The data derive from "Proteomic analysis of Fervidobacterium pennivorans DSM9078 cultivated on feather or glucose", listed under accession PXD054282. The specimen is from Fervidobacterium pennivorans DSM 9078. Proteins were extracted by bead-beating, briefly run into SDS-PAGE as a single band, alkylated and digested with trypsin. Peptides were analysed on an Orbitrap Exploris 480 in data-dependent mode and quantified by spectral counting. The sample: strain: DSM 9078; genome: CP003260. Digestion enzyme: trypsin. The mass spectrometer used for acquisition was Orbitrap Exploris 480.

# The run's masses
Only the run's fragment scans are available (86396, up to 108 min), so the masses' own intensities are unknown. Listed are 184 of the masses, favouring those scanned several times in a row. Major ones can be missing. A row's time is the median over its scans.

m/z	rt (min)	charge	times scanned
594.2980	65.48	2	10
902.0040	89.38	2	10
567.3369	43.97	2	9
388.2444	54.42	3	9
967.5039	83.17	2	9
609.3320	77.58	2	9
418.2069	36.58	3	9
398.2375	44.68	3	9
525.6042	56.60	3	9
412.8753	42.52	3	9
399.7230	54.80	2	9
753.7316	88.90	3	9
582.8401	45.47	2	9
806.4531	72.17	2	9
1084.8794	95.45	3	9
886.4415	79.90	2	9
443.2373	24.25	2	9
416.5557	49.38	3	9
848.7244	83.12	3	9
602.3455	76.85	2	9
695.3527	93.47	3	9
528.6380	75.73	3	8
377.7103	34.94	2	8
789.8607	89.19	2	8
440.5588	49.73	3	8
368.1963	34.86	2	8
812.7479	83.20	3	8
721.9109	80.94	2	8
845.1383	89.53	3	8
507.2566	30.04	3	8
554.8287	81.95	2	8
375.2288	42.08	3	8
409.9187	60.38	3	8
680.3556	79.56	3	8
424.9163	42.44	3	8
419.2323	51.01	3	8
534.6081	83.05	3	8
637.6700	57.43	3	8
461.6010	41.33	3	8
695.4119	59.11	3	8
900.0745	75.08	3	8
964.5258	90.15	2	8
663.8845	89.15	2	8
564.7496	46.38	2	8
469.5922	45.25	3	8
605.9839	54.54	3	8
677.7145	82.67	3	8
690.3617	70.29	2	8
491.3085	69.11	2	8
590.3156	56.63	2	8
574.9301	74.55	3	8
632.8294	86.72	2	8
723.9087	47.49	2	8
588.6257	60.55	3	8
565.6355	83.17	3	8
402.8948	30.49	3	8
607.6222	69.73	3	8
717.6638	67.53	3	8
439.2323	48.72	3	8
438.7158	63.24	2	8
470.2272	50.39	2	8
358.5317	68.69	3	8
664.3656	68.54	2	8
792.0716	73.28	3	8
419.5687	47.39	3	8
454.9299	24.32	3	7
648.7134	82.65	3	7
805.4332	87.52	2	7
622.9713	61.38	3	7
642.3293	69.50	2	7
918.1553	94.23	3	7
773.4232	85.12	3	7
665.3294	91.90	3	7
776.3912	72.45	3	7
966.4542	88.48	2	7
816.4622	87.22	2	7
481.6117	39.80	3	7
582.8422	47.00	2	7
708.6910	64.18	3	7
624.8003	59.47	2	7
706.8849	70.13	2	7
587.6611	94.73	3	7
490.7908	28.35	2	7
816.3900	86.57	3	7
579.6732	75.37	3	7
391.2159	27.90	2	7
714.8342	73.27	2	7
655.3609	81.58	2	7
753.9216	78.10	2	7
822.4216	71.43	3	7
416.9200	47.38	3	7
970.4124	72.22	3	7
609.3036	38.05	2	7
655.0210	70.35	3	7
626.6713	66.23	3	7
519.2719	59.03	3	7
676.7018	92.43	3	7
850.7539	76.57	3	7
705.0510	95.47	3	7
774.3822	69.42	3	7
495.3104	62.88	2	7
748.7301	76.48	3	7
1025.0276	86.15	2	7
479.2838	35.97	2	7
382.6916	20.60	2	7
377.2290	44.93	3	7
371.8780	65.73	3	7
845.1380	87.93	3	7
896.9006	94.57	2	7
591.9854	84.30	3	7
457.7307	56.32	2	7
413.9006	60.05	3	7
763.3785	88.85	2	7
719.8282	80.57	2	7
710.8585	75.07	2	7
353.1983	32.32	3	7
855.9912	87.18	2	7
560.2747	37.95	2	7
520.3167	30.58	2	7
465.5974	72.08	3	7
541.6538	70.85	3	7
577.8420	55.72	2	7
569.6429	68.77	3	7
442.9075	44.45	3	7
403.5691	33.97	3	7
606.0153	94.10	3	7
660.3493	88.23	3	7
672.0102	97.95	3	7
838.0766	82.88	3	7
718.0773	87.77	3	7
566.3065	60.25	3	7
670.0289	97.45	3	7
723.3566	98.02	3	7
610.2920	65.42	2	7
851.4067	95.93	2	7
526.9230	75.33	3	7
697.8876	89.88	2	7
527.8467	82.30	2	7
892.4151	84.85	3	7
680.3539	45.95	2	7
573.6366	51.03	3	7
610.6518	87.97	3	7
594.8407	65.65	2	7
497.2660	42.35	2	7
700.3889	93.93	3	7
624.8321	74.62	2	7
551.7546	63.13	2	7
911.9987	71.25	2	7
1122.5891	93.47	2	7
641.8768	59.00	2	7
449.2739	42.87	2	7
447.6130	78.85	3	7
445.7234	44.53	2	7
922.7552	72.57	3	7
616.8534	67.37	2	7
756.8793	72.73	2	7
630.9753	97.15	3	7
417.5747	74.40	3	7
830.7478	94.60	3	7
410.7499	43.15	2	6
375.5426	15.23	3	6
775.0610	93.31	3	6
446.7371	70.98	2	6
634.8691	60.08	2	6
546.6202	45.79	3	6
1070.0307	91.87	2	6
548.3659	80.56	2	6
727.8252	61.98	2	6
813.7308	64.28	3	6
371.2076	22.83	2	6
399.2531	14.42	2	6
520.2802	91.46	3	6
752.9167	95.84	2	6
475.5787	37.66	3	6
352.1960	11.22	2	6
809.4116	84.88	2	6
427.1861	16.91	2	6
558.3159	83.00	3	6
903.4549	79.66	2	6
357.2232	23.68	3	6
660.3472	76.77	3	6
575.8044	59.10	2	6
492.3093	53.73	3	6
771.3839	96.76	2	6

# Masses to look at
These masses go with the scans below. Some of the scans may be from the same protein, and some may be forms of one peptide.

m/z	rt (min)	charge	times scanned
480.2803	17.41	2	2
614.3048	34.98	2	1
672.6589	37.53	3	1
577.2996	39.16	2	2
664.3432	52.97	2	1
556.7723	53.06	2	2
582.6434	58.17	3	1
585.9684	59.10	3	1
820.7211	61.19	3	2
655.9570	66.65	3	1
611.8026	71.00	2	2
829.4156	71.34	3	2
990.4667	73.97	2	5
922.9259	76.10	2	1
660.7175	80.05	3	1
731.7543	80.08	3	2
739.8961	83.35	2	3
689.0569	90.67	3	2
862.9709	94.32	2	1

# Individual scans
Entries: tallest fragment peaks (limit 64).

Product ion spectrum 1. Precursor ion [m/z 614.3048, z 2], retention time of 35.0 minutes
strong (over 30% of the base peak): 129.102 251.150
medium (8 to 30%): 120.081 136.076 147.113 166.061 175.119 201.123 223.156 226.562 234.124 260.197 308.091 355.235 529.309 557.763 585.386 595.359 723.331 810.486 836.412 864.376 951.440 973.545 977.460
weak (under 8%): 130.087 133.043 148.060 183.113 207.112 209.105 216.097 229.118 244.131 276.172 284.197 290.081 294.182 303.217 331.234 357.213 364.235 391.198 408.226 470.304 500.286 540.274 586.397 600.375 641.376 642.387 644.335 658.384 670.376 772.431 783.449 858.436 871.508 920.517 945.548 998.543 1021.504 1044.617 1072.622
Labelled peaks: 148.060 (y_1) | 308.091 (y_2) | 864.376 (y_7) | 977.460 (y_8) | 557.763 (y_9^2) | 251.150 (b_2) | 364.235 (b_3) | 920.517 (b_8) | 290.081 (y_2-18) | 223.156 (a_2) | 133.043 (immonium C(cam))
Candidates: {"LHIDKIAEC(cam)E": 0.99}
From: 2-oxoacid:ferredoxin oxidoreductase, alpha subunit (Ferpe_1631, H9UDU7)

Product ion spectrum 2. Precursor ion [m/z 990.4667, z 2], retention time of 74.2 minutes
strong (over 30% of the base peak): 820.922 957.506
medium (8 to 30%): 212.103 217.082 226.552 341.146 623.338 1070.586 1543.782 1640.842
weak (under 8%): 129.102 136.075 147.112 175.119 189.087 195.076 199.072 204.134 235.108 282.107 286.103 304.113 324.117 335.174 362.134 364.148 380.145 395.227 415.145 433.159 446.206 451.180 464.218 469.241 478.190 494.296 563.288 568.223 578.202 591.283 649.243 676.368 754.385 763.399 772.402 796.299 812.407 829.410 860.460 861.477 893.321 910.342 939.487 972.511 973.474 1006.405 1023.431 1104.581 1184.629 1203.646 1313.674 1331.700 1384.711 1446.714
Labelled peaks: 147.112 (y_1) | 204.134 (y_2) | 335.174 (y_3) | 464.218 (y_4) | 563.288 (y_5) | 676.368 (y_6) | 763.399 (y_7) | 860.460 (y_8) | 957.506 (y_9) | 1070.586 (y_10) | 1184.629 (y_11) | 1313.674 (y_12) | 1384.711 (y_13) | 217.082 (b_2) | 304.113 (b_3) | 433.159 (b_4) | 796.299 (b_7) | 910.342 (b_8) | 1023.431 (b_9) | 129.102 (y_1-18) | 446.206 (y_4-18) | 939.487 (y_9-18) | 199.072 (b_2-18) | 286.103 (b_3-18) | 415.145 (b_4-18) | 578.202 (b_5-18) | 649.243 (b_6-18) | 893.321 (b_8-17) | 1006.405 (b_9-17) | 189.087 (a_2) | 235.108 (internal-YA) | 362.134 (internal-SEY-18) | 364.148 (internal-EYA) | 380.145 (internal-SEY) | 395.227 (internal-LPPS) | 451.180 (internal-SEYA) | 478.190 (internal-YAEN) | 494.296 (internal-PPSLV) | 623.338 (internal-PPSLVE) | 136.075 (immonium Y)
Candidates: {"SESEYAENLPPSLVEMGK": 0.99}
From: 2-oxoacid:ferredoxin oxidoreductase, alpha subunit (Ferpe_1631, H9UDU7)

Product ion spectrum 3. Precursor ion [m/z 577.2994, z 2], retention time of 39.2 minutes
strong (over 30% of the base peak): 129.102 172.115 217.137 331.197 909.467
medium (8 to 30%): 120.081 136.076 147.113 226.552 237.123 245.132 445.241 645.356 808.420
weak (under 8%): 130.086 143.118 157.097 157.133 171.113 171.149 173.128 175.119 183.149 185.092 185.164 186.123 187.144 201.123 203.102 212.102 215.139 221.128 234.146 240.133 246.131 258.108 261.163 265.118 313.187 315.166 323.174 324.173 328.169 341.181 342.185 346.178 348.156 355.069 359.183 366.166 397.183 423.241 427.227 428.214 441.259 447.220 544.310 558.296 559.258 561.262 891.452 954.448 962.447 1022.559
Labelled peaks: 147.113 (y_1) | 234.146 (y_2) | 331.197 (y_3) | 445.241 (y_4) | 544.310 (y_5) | 645.356 (y_6) | 808.420 (y_7) | 909.467 (y_8) | 1022.559 (y_9) | 245.132 (b_2) | 346.178 (b_3) | 129.102 (y_1-18) | 130.086 (y_1-17) | 313.187 (y_3-18) | 427.227 (y_4-18) | 428.214 (y_4-17) | 891.452 (y_8-18) | 328.169 (b_3-18) | 217.137 (a_2) | 157.097 (internal-PS-28) | 173.128 (internal-TV-28) | 185.092 (internal-PS) | 187.144 (internal-IT-28) | 201.123 (internal-TV) | 212.102 (internal-NP) | 215.139 (internal-IT) | 237.123 (internal-TY-28) | 265.118 (internal-TY) | 315.166 (internal-TVN) | 348.156 (internal-TYT-18) | 366.166 (internal-TYT) | 136.076 (immonium Y)
Candidates: {"MITYTVNPSK": 0.99}
From: DUF3352 domain-containing protein (Ferpe_0978, H9UC45)

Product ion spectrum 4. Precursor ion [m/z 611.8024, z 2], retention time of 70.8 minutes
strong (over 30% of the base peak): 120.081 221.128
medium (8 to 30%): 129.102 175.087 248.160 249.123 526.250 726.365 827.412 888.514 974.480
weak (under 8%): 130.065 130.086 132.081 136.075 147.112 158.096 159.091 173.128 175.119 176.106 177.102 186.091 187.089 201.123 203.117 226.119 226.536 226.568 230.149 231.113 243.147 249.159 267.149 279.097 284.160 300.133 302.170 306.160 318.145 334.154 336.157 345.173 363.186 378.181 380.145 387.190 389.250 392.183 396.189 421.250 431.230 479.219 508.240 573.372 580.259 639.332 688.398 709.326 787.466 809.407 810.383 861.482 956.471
Labelled peaks: 147.112 (y_1) | 248.160 (y_2) | 363.186 (y_3) | 526.250 (y_4) | 639.332 (y_5) | 726.365 (y_6) | 827.412 (y_7) | 974.480 (y_8) | 249.123 (b_2) | 396.189 (b_3) | 129.102 (y_1-18) | 130.086 (y_1-17) | 230.149 (y_2-18) | 345.173 (y_3-18) | 508.240 (y_4-18) | 809.407 (y_7-18) | 810.383 (y_7-17) | 956.471 (y_8-18) | 231.113 (b_2-18) | 378.181 (b_3-18) | 221.128 (a_2) | 173.128 (internal-SI-28) | 201.123 (internal-SI) | 279.097 (internal-YD) | 284.160 (internal-TSI-18) | 302.170 (internal-TSI) | 318.145 (internal-FTS-18) | 336.157 (internal-FTS) | 380.145 (internal-YDT) | 392.183 (internal-IYD) | 120.081 (immonium F) | 136.075 (immonium Y)
Candidates: {"TFFTSIYDTK": 0.99}
From: DUF3352 domain-containing protein (Ferpe_0978, H9UC45)
Apparently also in the isolation window: FWTVDAINKK [z=2] - 334.154 (b_2) | 389.250 (y_3) | 573.372 (y_5) | 688.398 (y_6) | 787.466 (y_7) | 888.514 (y_8)

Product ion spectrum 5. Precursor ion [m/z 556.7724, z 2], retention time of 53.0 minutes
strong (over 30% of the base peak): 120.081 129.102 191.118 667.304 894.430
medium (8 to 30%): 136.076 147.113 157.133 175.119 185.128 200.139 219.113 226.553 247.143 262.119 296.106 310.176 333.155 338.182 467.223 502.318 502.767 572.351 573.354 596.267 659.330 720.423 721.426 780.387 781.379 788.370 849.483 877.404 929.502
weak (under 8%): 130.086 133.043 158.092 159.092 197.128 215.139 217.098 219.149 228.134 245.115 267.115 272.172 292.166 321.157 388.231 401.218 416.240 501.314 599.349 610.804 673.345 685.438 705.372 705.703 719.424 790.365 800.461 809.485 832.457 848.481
Labelled peaks: 175.119 (y_1) | 338.182 (y_2) | 467.223 (y_3) | 596.267 (y_4) | 667.304 (y_5) | 780.387 (y_6) | 894.430 (y_7) | 219.113 (b_2) | 333.155 (b_3) | 158.092 (y_1-17) | 321.157 (y_2-17) | 877.404 (y_7-17) | 191.118 (a_2) | 157.133 (internal-LA-28) | 185.128 (internal-LA) | 200.139 (internal-NL-28) | 228.134 (internal-NL) | 262.119 (internal-FN) | 120.081 (immonium F) | 136.076 (immonium Y)
Candidates: {"AFNLAEEYR": 0.99}
From: 2-oxoacid:ferredoxin oxidoreductase, alpha subunit (Ferpe_1631, H9UDU7)

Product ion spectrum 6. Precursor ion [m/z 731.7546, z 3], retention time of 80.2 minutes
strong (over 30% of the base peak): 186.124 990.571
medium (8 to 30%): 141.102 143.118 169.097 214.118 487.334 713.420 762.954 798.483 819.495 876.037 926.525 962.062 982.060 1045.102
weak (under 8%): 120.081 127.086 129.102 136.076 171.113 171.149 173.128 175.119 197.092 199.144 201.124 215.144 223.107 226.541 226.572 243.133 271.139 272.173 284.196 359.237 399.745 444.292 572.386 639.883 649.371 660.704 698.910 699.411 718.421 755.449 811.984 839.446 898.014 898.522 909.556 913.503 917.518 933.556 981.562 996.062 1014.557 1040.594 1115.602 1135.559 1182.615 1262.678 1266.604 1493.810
Labelled peaks: 487.334 (y_4) | 699.411 (y_6) | 909.556 (y_8) | 639.883 (y_11^2) | 713.420 (y_12^2) | 762.954 (y_13^2) | 819.495 (y_14^2) | 876.037 (y_15^2) | 933.556 (y_16^2) | 962.062 (y_17^2) | 990.571 (y_18^2) | 214.118 (b_2) | 271.139 (b_3) | 1014.557 (b_10) | 129.102 (y_1-18) | 981.562 (y_18-18^2) | 982.060 (y_18-17^2) | 197.092 (b_2-17) | 186.124 (a_2) | 120.081 (immonium F)
Candidates: {"NVGGDLLVFVNRPIPDALRK": 0.99}
From: DUF3352 domain-containing protein (Ferpe_0978, H9UC45)

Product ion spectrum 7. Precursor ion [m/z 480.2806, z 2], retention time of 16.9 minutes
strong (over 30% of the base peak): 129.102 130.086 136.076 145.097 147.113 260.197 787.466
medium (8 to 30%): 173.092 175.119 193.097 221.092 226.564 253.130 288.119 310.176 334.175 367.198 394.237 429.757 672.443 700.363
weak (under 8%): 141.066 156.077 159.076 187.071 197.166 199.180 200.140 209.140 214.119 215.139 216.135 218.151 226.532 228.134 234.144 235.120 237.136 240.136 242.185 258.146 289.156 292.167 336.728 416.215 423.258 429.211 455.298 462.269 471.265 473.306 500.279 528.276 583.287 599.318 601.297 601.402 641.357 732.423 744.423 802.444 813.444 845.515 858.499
Labelled peaks: 147.113 (y_1) | 260.197 (y_2) | 473.306 (y_4) | 601.402 (y_5) | 672.443 (y_6) | 336.728 (y_6^2) | 787.466 (y_7) | 394.237 (y_7^2) | 858.499 (y_8) | 429.757 (y_8^2) | 173.092 (b_2) | 288.119 (b_3) | 601.297 (b_6) | 700.363 (b_7) | 813.444 (b_8) | 129.102 (y_1-18) | 130.086 (y_1-17) | 242.185 (y_2-18) | 455.298 (y_4-18) | 583.287 (b_6-18) | 145.097 (a_2) | 159.076 (internal-AD-28) | 187.071 (internal-AD) | 200.140 (internal-AK) | 214.119 (internal-NV) | 429.211 (internal-DAKN)
Candidates: {"TADAKNVLK": 0.99}
From: DUF3352 domain-containing protein (Ferpe_0978, H9UC45)

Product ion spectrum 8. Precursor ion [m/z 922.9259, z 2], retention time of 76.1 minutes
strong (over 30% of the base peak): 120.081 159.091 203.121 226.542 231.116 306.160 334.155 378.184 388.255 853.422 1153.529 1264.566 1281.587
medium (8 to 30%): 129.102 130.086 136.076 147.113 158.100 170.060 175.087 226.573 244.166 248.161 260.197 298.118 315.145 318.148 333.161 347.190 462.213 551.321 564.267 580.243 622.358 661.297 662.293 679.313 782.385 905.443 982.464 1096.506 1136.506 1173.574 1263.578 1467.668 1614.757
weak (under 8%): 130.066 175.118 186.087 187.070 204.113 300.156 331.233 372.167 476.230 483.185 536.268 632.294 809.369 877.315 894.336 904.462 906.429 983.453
Labelled peaks: 147.113 (y_1) | 260.197 (y_2) | 331.233 (y_3) | 388.255 (y_4) | 551.321 (y_5) | 622.358 (y_6) | 782.385 (y_7) | 853.422 (y_8) | 982.464 (y_9) | 1096.506 (y_10) | 1153.529 (y_11) | 1281.587 (y_12) | 1467.668 (y_13) | 231.116 (b_2) | 378.184 (b_3) | 564.267 (b_4) | 129.102 (y_1-18) | 130.086 (y_1-17) | 1136.506 (y_11-17) | 1263.578 (y_12-18) | 1264.566 (y_12-17) | 632.294 (y_12-18^2) | 203.121 (a_2) | 536.268 (a_4) | 186.087 (internal-QG) | 306.160 (internal-FW-28) | 315.145 (internal-WQ) | 334.155 (internal-FW) | 372.167 (internal-WQG) | 462.213 (internal-FWQ) | 120.081 (immonium F) | 136.076 (immonium Y) | 159.091 (immonium W)
Candidates: {"MVFWQGNEAC(cam)AYGAIK": 0.99}
From: 2-oxoacid:ferredoxin oxidoreductase, alpha subunit (Ferpe_1631, H9UDU7)

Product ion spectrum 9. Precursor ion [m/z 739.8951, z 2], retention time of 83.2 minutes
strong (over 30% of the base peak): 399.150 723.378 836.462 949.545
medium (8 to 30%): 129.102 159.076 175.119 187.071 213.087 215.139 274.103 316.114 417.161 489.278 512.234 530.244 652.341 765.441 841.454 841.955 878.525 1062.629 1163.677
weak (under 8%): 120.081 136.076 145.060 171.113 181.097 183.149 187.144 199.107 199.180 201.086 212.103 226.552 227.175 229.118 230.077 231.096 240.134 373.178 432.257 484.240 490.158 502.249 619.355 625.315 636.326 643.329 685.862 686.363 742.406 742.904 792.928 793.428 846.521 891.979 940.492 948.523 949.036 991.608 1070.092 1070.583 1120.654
Labelled peaks: 175.119 (y_1) | 432.257 (y_4) | 489.278 (y_5) | 652.341 (y_6) | 723.378 (y_7) | 836.462 (y_8) | 949.545 (y_9) | 1062.629 (y_10) | 1163.677 (y_11) | 187.071 (b_2) | 316.114 (b_3) | 417.161 (b_4) | 530.244 (b_5) | 643.329 (b_6) | 399.150 (b_4-18) | 512.234 (b_5-18) | 625.315 (b_6-18) | 159.076 (a_2) | 502.249 (a_5) | 145.060 (internal-GS) | 171.113 (internal-VA) | 187.144 (internal-TI-28) | 199.180 (internal-II-28) | 201.086 (internal-AE) | 213.087 (internal-ET-18) | 215.139 (internal-TI) | 227.175 (internal-II) | 231.096 (internal-ET) | 136.076 (immonium Y)
Candidates: {"DAETIIIAYGSVAR": 0.99}
From: 2-oxoacid:ferredoxin oxidoreductase, alpha subunit (Ferpe_1631, H9UDU7)

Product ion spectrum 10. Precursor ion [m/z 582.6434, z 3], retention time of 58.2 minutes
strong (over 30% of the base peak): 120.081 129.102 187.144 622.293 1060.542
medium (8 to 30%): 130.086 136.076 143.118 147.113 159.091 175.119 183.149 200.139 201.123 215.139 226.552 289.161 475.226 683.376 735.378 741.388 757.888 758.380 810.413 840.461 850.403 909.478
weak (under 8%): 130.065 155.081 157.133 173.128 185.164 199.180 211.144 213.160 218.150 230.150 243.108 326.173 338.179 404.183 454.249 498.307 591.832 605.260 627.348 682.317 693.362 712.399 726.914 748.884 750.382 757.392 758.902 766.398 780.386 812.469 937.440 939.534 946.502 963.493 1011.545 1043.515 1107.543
Labelled peaks: 289.161 (y_2) | 404.183 (y_3) | 475.226 (y_4) | 622.293 (y_5) | 735.378 (y_6) | 850.403 (y_7) | 963.493 (y_8) | 1060.542 (y_9) | 766.398 (y_13^2) | 215.139 (b_2) | 1011.545 (b_9) | 605.260 (y_5-17) | 1043.515 (y_9-17) | 693.362 (y_12-18^2) | 757.392 (y_13-18^2) | 757.888 (y_13-17^2) | 326.173 (b_3-17) | 627.348 (b_11-18^2) | 187.144 (a_2) | 183.149 (internal-PI-28) | 211.144 (internal-PI) | 230.150 (internal-TK) | 243.108 (internal-QN) | 120.081 (immonium F)
Candidates: {"TLQNTKPIDIFADRN": 0.99}
From: DUF3352 domain-containing protein (Ferpe_0978, H9UC45)

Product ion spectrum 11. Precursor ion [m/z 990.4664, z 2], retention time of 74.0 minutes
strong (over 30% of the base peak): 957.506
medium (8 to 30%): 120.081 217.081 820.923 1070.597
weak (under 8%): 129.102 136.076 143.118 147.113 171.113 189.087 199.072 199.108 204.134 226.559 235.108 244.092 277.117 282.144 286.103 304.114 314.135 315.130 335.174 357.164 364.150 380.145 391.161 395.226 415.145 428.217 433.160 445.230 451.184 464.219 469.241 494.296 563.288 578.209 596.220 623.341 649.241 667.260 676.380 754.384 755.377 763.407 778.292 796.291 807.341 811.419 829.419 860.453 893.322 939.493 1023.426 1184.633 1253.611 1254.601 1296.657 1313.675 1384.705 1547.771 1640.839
Same precursor as scan 2 and at about the same time. Recurring here: that scan's y_5, y_7, y_8, y_9, y_10, y_11, y_12 and y_13.
Labelled peaks: 147.113 (y_1) | 204.134 (y_2) | 335.174 (y_3) | 464.219 (y_4) | 563.288 (y_5) | 763.407 (y_7) | 860.453 (y_8) | 957.506 (y_9) | 1070.597 (y_10) | 1184.633 (y_11) | 1313.675 (y_12) | 1384.705 (y_13) | 1547.771 (y_14) | 217.081 (b_2) | 304.114 (b_3) | 433.160 (b_4) | 596.220 (b_5) | 667.260 (b_6) | 796.291 (b_7) | 1023.426 (b_9) | 129.102 (y_1-18) | 939.493 (y_9-18) | 1296.657 (y_12-17) | 199.072 (b_2-18) | 286.103 (b_3-18) | 415.145 (b_4-18) | 578.209 (b_5-18) | 649.241 (b_6-18) | 778.292 (b_7-18) | 893.322 (b_8-17) | 189.087 (a_2) | 235.108 (internal-YA) | 244.092 (internal-EN) | 282.144 (internal-PPS) | 315.130 (internal-AEN) | 364.150 (internal-EYA) | 380.145 (internal-SEY) | 395.226 (internal-LPPS) | 451.184 (internal-SEYA) | 494.296 (internal-PPSLV) | 623.341 (internal-PPSLVE) | 136.076 (immonium Y)
Candidates: {"SESEYAENLPPSLVEMGK": 0.99}
From: 2-oxoacid:ferredoxin oxidoreductase, alpha subunit (Ferpe_1631, H9UDU7)

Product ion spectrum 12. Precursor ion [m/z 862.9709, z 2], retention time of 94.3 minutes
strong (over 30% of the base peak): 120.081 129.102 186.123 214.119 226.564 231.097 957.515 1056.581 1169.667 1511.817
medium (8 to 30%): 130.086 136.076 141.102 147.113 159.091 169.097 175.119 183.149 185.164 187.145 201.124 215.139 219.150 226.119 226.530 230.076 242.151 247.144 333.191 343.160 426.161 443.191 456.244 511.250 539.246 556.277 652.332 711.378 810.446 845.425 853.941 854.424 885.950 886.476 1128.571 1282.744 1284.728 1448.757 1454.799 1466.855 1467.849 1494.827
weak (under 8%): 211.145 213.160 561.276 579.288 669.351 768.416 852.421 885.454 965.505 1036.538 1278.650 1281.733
Labelled peaks: 231.097 (y_2) | 711.378 (y_6) | 810.446 (y_7) | 957.515 (y_8) | 1056.581 (y_9) | 1169.667 (y_10) | 1282.744 (y_11) | 1454.799 (y_13) | 1511.817 (y_14) | 214.119 (b_2) | 443.191 (b_5) | 556.277 (b_6) | 669.351 (b_7) | 1494.827 (b_14) | 426.161 (b_5-17) | 539.246 (b_6-17) | 652.332 (b_7-17) | 186.123 (a_2) | 1466.855 (a_14) | 183.149 (internal-PI-28) | 185.164 (internal-LV-28) | 211.145 (internal-PI) | 213.160 (internal-LV) | 219.150 (internal-VF-28) | 230.076 (internal-GGD) | 247.144 (internal-VF) | 343.160 (internal-GGDL) | 120.081 (immonium F) | 1467.849 (a_14 M+1)
Candidates: {"NVGGDLLVFVNRPIPD": 0.99}
From: DUF3352 domain-containing protein (Ferpe_0978, H9UC45)

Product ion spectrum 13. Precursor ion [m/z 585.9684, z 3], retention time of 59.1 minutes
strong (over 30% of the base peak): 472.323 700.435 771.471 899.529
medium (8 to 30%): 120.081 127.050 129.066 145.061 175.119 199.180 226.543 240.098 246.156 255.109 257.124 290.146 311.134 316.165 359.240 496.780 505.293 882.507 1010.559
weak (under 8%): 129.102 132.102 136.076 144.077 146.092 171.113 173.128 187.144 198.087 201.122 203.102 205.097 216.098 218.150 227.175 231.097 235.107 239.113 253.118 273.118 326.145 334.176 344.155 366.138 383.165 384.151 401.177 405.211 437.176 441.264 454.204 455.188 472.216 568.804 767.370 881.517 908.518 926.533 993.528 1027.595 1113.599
Labelled peaks: none made
Candidates: no reliable match

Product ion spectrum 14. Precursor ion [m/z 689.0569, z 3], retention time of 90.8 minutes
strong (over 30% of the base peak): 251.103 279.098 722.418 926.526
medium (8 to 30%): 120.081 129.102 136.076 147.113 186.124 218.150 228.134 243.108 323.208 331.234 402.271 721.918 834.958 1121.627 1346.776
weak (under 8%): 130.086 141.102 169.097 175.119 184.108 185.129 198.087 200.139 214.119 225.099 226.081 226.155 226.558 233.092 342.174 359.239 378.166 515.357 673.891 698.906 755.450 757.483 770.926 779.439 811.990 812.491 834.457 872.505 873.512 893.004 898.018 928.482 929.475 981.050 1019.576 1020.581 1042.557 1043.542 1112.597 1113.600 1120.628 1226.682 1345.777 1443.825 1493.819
Relative to scan 6, this peptide measures about 128.09 Da lighter. Shared peaks include that scan's b_2. Moved by the same mass, divided by the ion's charge: that scan's y_4 to 359.239 (y_3 here), y_13^2 to 698.906 (y_12^2 here), y_14^2 to 755.450 (y_13^2 here), y_15^2 to 811.990 (y_14^2 here), y_17^2 to 898.018 (y_16^2 here).
Labelled peaks: 175.119 (y_1) | 359.239 (y_3) | 698.906 (y_12^2) | 755.450 (y_13^2) | 811.990 (y_14^2) | 898.018 (y_16^2) | 926.526 (y_17^2) | 214.119 (b_2) | 186.124 (a_2) | 120.081 (immonium F) | 812.491 (y_14^2 M+1)
Candidates: {"NVGGDLLVFVNRPIPDALR": 0.90}
From: DUF3352 domain-containing protein (Ferpe_0978, H9UC45)
Apparently also in the isolation window: DYVQNPPKTFDELIALAK [z=3] - 147.113 (y_1) | 218.150 (y_2) | 279.098 (b_2) | 331.234 (y_3) | 378.166 (b_3) | 402.271 (y_4) | 515.357 (y_5) | 757.483 (y_7) | 872.505 (y_8) | 1019.576 (y_9) | 1120.628 (y_10) | 1345.777 (y_12)

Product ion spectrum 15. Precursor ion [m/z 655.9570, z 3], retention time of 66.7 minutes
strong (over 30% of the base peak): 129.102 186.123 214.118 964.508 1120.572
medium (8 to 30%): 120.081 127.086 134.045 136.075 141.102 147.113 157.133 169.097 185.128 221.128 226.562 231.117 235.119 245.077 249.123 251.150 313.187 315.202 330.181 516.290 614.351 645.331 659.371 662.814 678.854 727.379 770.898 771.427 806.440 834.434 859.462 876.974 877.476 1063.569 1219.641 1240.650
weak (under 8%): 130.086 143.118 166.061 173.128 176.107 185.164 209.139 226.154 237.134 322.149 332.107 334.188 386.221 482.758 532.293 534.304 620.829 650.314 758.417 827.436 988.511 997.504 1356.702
Labelled peaks: 134.045 (y_1) | 251.150 (b_2) | 662.814 (b_11^2) | 245.077 (y_2-18) | 120.081 (immonium F)
Candidates: {"LHIDKIAEC(cam)EDFMTED": 0.60, "other": 0.40}
From: 2-oxoacid:ferredoxin oxidoreductase, alpha subunit (Ferpe_1631, H9UDU7), if the peptide is right

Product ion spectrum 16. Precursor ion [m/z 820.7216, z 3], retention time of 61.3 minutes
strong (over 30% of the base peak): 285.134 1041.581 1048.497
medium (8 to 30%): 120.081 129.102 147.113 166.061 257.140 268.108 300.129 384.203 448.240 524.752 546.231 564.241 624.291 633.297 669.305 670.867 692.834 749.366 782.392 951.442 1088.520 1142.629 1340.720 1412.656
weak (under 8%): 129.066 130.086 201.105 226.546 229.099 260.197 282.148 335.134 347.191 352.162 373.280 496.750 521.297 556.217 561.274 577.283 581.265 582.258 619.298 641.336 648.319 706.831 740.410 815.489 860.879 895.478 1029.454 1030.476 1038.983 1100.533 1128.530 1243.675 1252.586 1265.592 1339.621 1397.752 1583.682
Labelled peaks: 147.113 (y_1) | 347.191 (y_3) | 448.240 (y_4) | 577.283 (y_5) | 648.319 (y_6) | 749.366 (y_7) | 951.442 (y_9) | 1048.497 (y_10) | 524.752 (y_10^2) | 1252.586 (y_12) | 1339.621 (y_13) | 1583.682 (y_15) | 860.879 (y_16^2) | 1038.983 (y_20^2) | 1088.520 (y_21^2) | 285.134 (b_2) | 384.203 (b_3) | 641.336 (b_6) | 740.410 (b_7) | 496.750 (b_9^2) | 561.274 (b_10^2) | 1265.592 (b_12) | 633.297 (b_12^2) | 1412.656 (b_13) | 706.831 (b_13^2) | 129.102 (y_1-18) | 130.086 (y_1-17) | 1030.476 (y_10-18) | 624.291 (b_12-18^2) | 257.140 (a_2) | 201.105 (internal-PM-28) | 229.099 (internal-PM) | 352.162 (internal-VHD) | 120.081 (immonium F)
Candidates: {"FHVSGLVHDESGFPMATAETAEK": 0.99}
From: 2-oxoacid:ferredoxin oxidoreductase, alpha subunit (Ferpe_1631, H9UDU7)

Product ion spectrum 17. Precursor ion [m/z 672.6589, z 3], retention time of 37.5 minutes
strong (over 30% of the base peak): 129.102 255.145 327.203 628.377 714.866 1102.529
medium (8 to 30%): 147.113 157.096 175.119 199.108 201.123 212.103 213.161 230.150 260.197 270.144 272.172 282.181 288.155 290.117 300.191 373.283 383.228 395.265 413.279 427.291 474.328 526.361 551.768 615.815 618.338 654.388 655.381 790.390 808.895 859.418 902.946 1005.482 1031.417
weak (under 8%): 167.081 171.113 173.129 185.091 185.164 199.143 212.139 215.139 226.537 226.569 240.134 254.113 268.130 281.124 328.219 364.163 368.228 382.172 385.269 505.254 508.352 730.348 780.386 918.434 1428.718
Labelled peaks: 175.119 (y_1) | 505.254 (y_4) | 618.338 (y_5) | 790.390 (y_7) | 1005.482 (y_9) | 1102.529 (y_10) | 551.768 (y_10^2) | 615.815 (y_11^2) | 1428.718 (y_13) | 714.866 (y_13^2) | 780.386 (y_14^2) | 808.895 (y_15^2) | 859.418 (y_16^2) | 212.103 (b_3) | 281.124 (b_4-18) | 382.172 (b_5-18) | 290.117 (internal-TGM) | 327.203 (internal-PTK)
Candidates: {"GGPSTGMPTKPSQGDIMQAR": 0.99}
From: 2-oxoacid:ferredoxin oxidoreductase, alpha subunit (Ferpe_1631, H9UDU7)

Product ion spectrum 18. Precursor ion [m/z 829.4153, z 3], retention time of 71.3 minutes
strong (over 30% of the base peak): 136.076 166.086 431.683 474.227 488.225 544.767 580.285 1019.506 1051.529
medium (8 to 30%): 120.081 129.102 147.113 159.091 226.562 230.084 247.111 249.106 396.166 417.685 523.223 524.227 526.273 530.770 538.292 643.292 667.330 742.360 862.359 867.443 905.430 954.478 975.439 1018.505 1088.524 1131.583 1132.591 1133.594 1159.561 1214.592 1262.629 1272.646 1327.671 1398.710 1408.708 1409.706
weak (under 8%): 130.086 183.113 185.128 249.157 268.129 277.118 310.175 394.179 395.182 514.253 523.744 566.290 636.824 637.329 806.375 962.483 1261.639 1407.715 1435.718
Labelled peaks: 147.113 (y_1) | 310.175 (y_2) | 538.292 (y_4) | 667.330 (y_5) | 867.443 (y_7) | 954.478 (y_8) | 1051.529 (y_9) | 526.273 (y_9^2) | 1214.592 (y_10) | 1327.671 (y_11) | 1398.710 (y_12) | 396.166 (b_7^2) | 862.359 (b_8) | 431.683 (b_8^2) | 975.439 (b_9) | 488.225 (b_9^2) | 1088.524 (b_10) | 544.767 (b_10^2) | 1159.561 (b_11) | 580.285 (b_11^2) | 1272.646 (b_12) | 636.824 (b_12^2) | 1435.718 (b_13) | 129.102 (y_1-18) | 130.086 (y_1-17) | 1407.715 (a_13) | 185.128 (internal-AI) | 514.253 (internal-PSTVE) | 643.292 (internal-PSTVEE) | 136.076 (immonium Y) | 159.091 (immonium W) | 637.329 (b_12^2 M+1)
Candidates: {"WGTHGDHAIIALYPSTVEEVYK": 0.99}
From: 2-oxoacid:ferredoxin oxidoreductase, alpha subunit (Ferpe_1631, H9UDU7)

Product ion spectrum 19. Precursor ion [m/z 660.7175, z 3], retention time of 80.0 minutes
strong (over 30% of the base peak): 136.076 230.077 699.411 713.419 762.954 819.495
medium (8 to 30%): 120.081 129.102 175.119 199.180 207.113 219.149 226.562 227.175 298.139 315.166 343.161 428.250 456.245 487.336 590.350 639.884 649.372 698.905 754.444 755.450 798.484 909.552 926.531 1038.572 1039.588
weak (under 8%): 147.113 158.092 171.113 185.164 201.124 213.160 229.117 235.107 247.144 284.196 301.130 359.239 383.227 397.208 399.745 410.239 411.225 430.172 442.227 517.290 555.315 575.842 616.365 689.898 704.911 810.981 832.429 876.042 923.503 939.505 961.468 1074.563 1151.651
Compared with scan 6, the neutral mass is about 213.11 Da lighter. Shared peaks include scan 6's y_4, y_6, y_8, y_11^2, y_12^2, y_13^2, y_14^2 and y_15^2.
Labelled peaks: 147.113 (y_1) | 487.336 (y_4) | 699.411 (y_6) | 909.552 (y_8) | 590.350 (y_10^2) | 639.884 (y_11^2) | 713.419 (y_12^2) | 762.954 (y_13^2) | 819.495 (y_14^2) | 876.042 (y_15^2) | 230.077 (b_3) | 343.161 (b_4) | 456.245 (b_5) | 555.315 (b_6) | 689.898 (b_13^2) | 129.102 (y_1-18) | 704.911 (y_12-17^2) | 754.444 (y_13-17^2) | 810.981 (y_14-17^2) | 315.166 (a_4) | 428.250 (a_5) | 185.164 (internal-LV-28) | 199.180 (internal-LL-28) | 201.124 (internal-DL-28) | 213.160 (internal-LV) | 219.149 (internal-VF-28) | 227.175 (internal-LL) | 229.117 (internal-DL) | 247.144 (internal-VF) | 397.208 (internal-IPDA) | 517.290 (internal-FVNR) | 120.081 (immonium F)
Candidates: {"GGDLLVFVNRPIPDALRK": 0.99}
From: DUF3352 domain-containing protein (Ferpe_0978, H9UC45)

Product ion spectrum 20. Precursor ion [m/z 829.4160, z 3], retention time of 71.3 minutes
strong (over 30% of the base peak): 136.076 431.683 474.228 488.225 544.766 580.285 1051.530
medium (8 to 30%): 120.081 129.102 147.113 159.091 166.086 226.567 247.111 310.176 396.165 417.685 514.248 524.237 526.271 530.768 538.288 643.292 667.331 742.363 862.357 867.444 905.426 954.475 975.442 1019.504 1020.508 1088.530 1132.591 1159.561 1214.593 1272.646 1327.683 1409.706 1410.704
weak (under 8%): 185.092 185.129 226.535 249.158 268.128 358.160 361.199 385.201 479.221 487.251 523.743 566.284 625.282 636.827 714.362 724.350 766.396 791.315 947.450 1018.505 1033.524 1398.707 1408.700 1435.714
The same precursor as scan 18 and at about the same time. The peaks in common include scan 18's y_5, y_7, y_8, y_9, y_9^2, y_10, y_11 and y_12.
Labelled peaks: 147.113 (y_1) | 310.176 (y_2) | 538.288 (y_4) | 667.331 (y_5) | 766.396 (y_6) | 867.444 (y_7) | 954.475 (y_8) | 1051.530 (y_9) | 526.271 (y_9^2) | 1214.593 (y_10) | 1327.683 (y_11) | 1398.707 (y_12) | 791.315 (b_7) | 396.165 (b_7^2) | 862.357 (b_8) | 431.683 (b_8^2) | 975.442 (b_9) | 488.225 (b_9^2) | 1088.530 (b_10) | 544.766 (b_10^2) | 1159.561 (b_11) | 580.285 (b_11^2) | 1272.646 (b_12) | 636.827 (b_12^2) | 1435.714 (b_13) | 129.102 (y_1-18) | 1033.524 (y_9-18) | 479.221 (b_9-18^2) | 947.450 (a_9) | 185.092 (internal-PS) | 185.129 (internal-AI) | 358.160 (internal-VEE) | 514.248 (internal-PSTVE) | 643.292 (internal-PSTVEE) | 136.076 (immonium Y) | 159.091 (immonium W)
Candidates: {"WGTHGDHAIIALYPSTVEEVYK": 0.99}
From: 2-oxoacid:ferredoxin oxidoreductase, alpha subunit (Ferpe_1631, H9UDU7)

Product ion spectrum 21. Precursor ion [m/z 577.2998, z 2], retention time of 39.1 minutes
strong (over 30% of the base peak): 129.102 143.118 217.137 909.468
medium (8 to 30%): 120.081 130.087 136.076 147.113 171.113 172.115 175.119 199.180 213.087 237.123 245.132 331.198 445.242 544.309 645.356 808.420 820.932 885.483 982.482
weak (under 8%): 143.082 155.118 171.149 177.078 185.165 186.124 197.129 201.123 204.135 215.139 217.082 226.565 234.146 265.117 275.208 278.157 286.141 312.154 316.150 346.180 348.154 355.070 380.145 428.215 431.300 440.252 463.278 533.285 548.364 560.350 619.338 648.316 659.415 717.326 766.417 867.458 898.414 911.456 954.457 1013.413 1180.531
The same precursor as scan 3 and at about the same time. The peaks in common include scan 3's y_1, y_2, y_3, y_4, y_5, y_6, y_7 and y_8.
Labelled peaks: 147.113 (y_1) | 234.146 (y_2) | 331.198 (y_3) | 445.242 (y_4) | 544.309 (y_5) | 645.356 (y_6) | 808.420 (y_7) | 909.468 (y_8) | 245.132 (b_2) | 346.180 (b_3) | 129.102 (y_1-18) | 130.087 (y_1-17) | 428.215 (y_4-17) | 217.137 (a_2) | 136.076 (immonium Y)
Candidates: {"MITYTVNPSK": 0.99}
From: DUF3352 domain-containing protein (Ferpe_0978, H9UC45)

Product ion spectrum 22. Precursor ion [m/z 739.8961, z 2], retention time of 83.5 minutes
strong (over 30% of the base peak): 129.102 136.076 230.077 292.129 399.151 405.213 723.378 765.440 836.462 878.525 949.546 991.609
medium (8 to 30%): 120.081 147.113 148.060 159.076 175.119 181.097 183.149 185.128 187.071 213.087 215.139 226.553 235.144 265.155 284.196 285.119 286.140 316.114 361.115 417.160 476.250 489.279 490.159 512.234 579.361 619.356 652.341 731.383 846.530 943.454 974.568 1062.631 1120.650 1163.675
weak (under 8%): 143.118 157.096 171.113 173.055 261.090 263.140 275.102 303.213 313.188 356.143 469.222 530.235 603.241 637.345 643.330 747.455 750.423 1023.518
Same precursor as scan 9 and at about the same time. The peaks in common include scan 9's y_1, y_5, y_6, y_7, y_8, y_9, y_10 and y_11.
Labelled peaks: 175.119 (y_1) | 489.279 (y_5) | 652.341 (y_6) | 723.378 (y_7) | 836.462 (y_8) | 949.546 (y_9) | 1062.631 (y_10) | 1163.675 (y_11) | 187.071 (b_2) | 316.114 (b_3) | 417.160 (b_4) | 643.330 (b_6) | 399.151 (b_4-18) | 512.234 (b_5-18) | 159.076 (a_2) | 731.383 (prec-17^2) | 292.129 (internal-AYG) | 405.213 (internal-IAYG) | 136.076 (immonium Y)
Candidates: {"DAETIIIAYGSVAR": 0.99}
From: 2-oxoacid:ferredoxin oxidoreductase, alpha subunit (Ferpe_1631, H9UDU7)

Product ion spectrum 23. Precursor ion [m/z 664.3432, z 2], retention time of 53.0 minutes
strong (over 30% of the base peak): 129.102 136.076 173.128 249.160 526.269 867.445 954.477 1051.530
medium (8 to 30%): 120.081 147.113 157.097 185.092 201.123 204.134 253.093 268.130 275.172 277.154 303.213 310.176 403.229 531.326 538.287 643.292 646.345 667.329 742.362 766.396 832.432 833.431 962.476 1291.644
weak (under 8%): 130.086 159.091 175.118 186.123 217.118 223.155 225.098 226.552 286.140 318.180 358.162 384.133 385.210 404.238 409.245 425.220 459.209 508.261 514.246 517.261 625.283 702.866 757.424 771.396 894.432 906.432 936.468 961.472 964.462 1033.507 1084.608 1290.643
Relative to scan 18, this peptide measures about 1158.55 Da lighter. Recurring here: scan 18's y_1, y_2, y_4, y_5, y_7, y_8, y_9 and y_9^2.
Labelled peaks: 147.113 (y_1) | 310.176 (y_2) | 409.245 (y_3) | 538.287 (y_4) | 667.329 (y_5) | 766.396 (y_6) | 867.445 (y_7) | 954.477 (y_8) | 1051.530 (y_9) | 526.269 (y_9^2) | 277.154 (b_2) | 129.102 (y_1-18) | 130.086 (y_1-17) | 425.220 (y_7-18^2) | 936.468 (y_8-18) | 517.261 (y_9-18^2) | 249.160 (a_2) | 157.097 (internal-PS-28) | 173.128 (internal-TV-28) | 185.092 (internal-PS) | 201.123 (internal-TV) | 268.130 (internal-PST-18) | 286.140 (internal-PST) | 358.162 (internal-VEE) | 385.210 (internal-PSTV) | 459.209 (internal-TVEE) | 643.292 (internal-PSTVEE) | 136.076 (immonium Y)
Candidates: {"LYPSTVEEVYK": 0.99}
From: 2-oxoacid:ferredoxin oxidoreductase, alpha subunit (Ferpe_1631, H9UDU7)

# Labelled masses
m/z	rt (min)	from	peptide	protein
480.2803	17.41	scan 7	TADAKNVLK	DUF3352 domain-containing protein (H9UC45)
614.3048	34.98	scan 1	LHIDKIAEC(cam)E	2-oxoacid:ferredoxin oxidoreductase, alpha subunit (H9UDU7)
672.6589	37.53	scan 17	GGPSTGMPTKPSQGDIMQAR	2-oxoacid:ferredoxin oxidoreductase, alpha subunit (H9UDU7)
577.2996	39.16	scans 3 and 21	MITYTVNPSK	DUF3352 domain-containing protein (H9UC45)
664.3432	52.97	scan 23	LYPSTVEEVYK	2-oxoacid:ferredoxin oxidoreductase, alpha subunit (H9UDU7)
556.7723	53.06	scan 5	AFNLAEEYR	2-oxoacid:ferredoxin oxidoreductase, alpha subunit (H9UDU7)
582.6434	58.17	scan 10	TLQNTKPIDIFADRN	DUF3352 domain-containing protein (H9UC45)
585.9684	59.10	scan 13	not assigned	-
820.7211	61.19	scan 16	FHVSGLVHDESGFPMATAETAEK	2-oxoacid:ferredoxin oxidoreductase, alpha subunit (H9UDU7)
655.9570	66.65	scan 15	LHIDKIAEC(cam)EDFMTED (uncertain)	2-oxoacid:ferredoxin oxidoreductase, alpha subunit (H9UDU7), if the peptide is right
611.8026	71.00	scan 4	TFFTSIYDTK	DUF3352 domain-containing protein (H9UC45)
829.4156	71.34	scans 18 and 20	WGTHGDHAIIALYPSTVEEVYK	2-oxoacid:ferredoxin oxidoreductase, alpha subunit (H9UDU7)
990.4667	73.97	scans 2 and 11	SESEYAENLPPSLVEMGK	2-oxoacid:ferredoxin oxidoreductase, alpha subunit (H9UDU7)
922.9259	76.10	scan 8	MVFWQGNEAC(cam)AYGAIK	2-oxoacid:ferredoxin oxidoreductase, alpha subunit (H9UDU7)
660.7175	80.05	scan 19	GGDLLVFVNRPIPDALRK	DUF3352 domain-containing protein (H9UC45)
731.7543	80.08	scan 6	NVGGDLLVFVNRPIPDALRK	DUF3352 domain-containing protein (H9UC45)
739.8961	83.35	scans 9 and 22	DAETIIIAYGSVAR	2-oxoacid:ferredoxin oxidoreductase, alpha subunit (H9UDU7)
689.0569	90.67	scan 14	NVGGDLLVFVNRPIPDALR	DUF3352 domain-containing protein (H9UC45)
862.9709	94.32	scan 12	NVGGDLLVFVNRPIPD	DUF3352 domain-containing protein (H9UC45)

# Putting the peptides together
- Scans 1, 2, 5, 8, 9, 11, 16, 17, 18, 20, 22 and 23: 9 peptides of 2-oxoacid:ferredoxin oxidoreductase, alpha subunit (Ferpe_1631, H9UDU7). These scans cover residues 7-22, 111-152, 157-165, 212-229, 232-254, 265-274 and 280-293 of its 389 residues. Scan 15 may belong here too.
- Scans 3, 4, 6, 7, 10, 12, 14, 19 and 21: 8 peptides of DUF3352 domain-containing protein (Ferpe_0978, H9UC45). These scans cover residues 199-241, 344-353 and 360-369 of its 412 residues.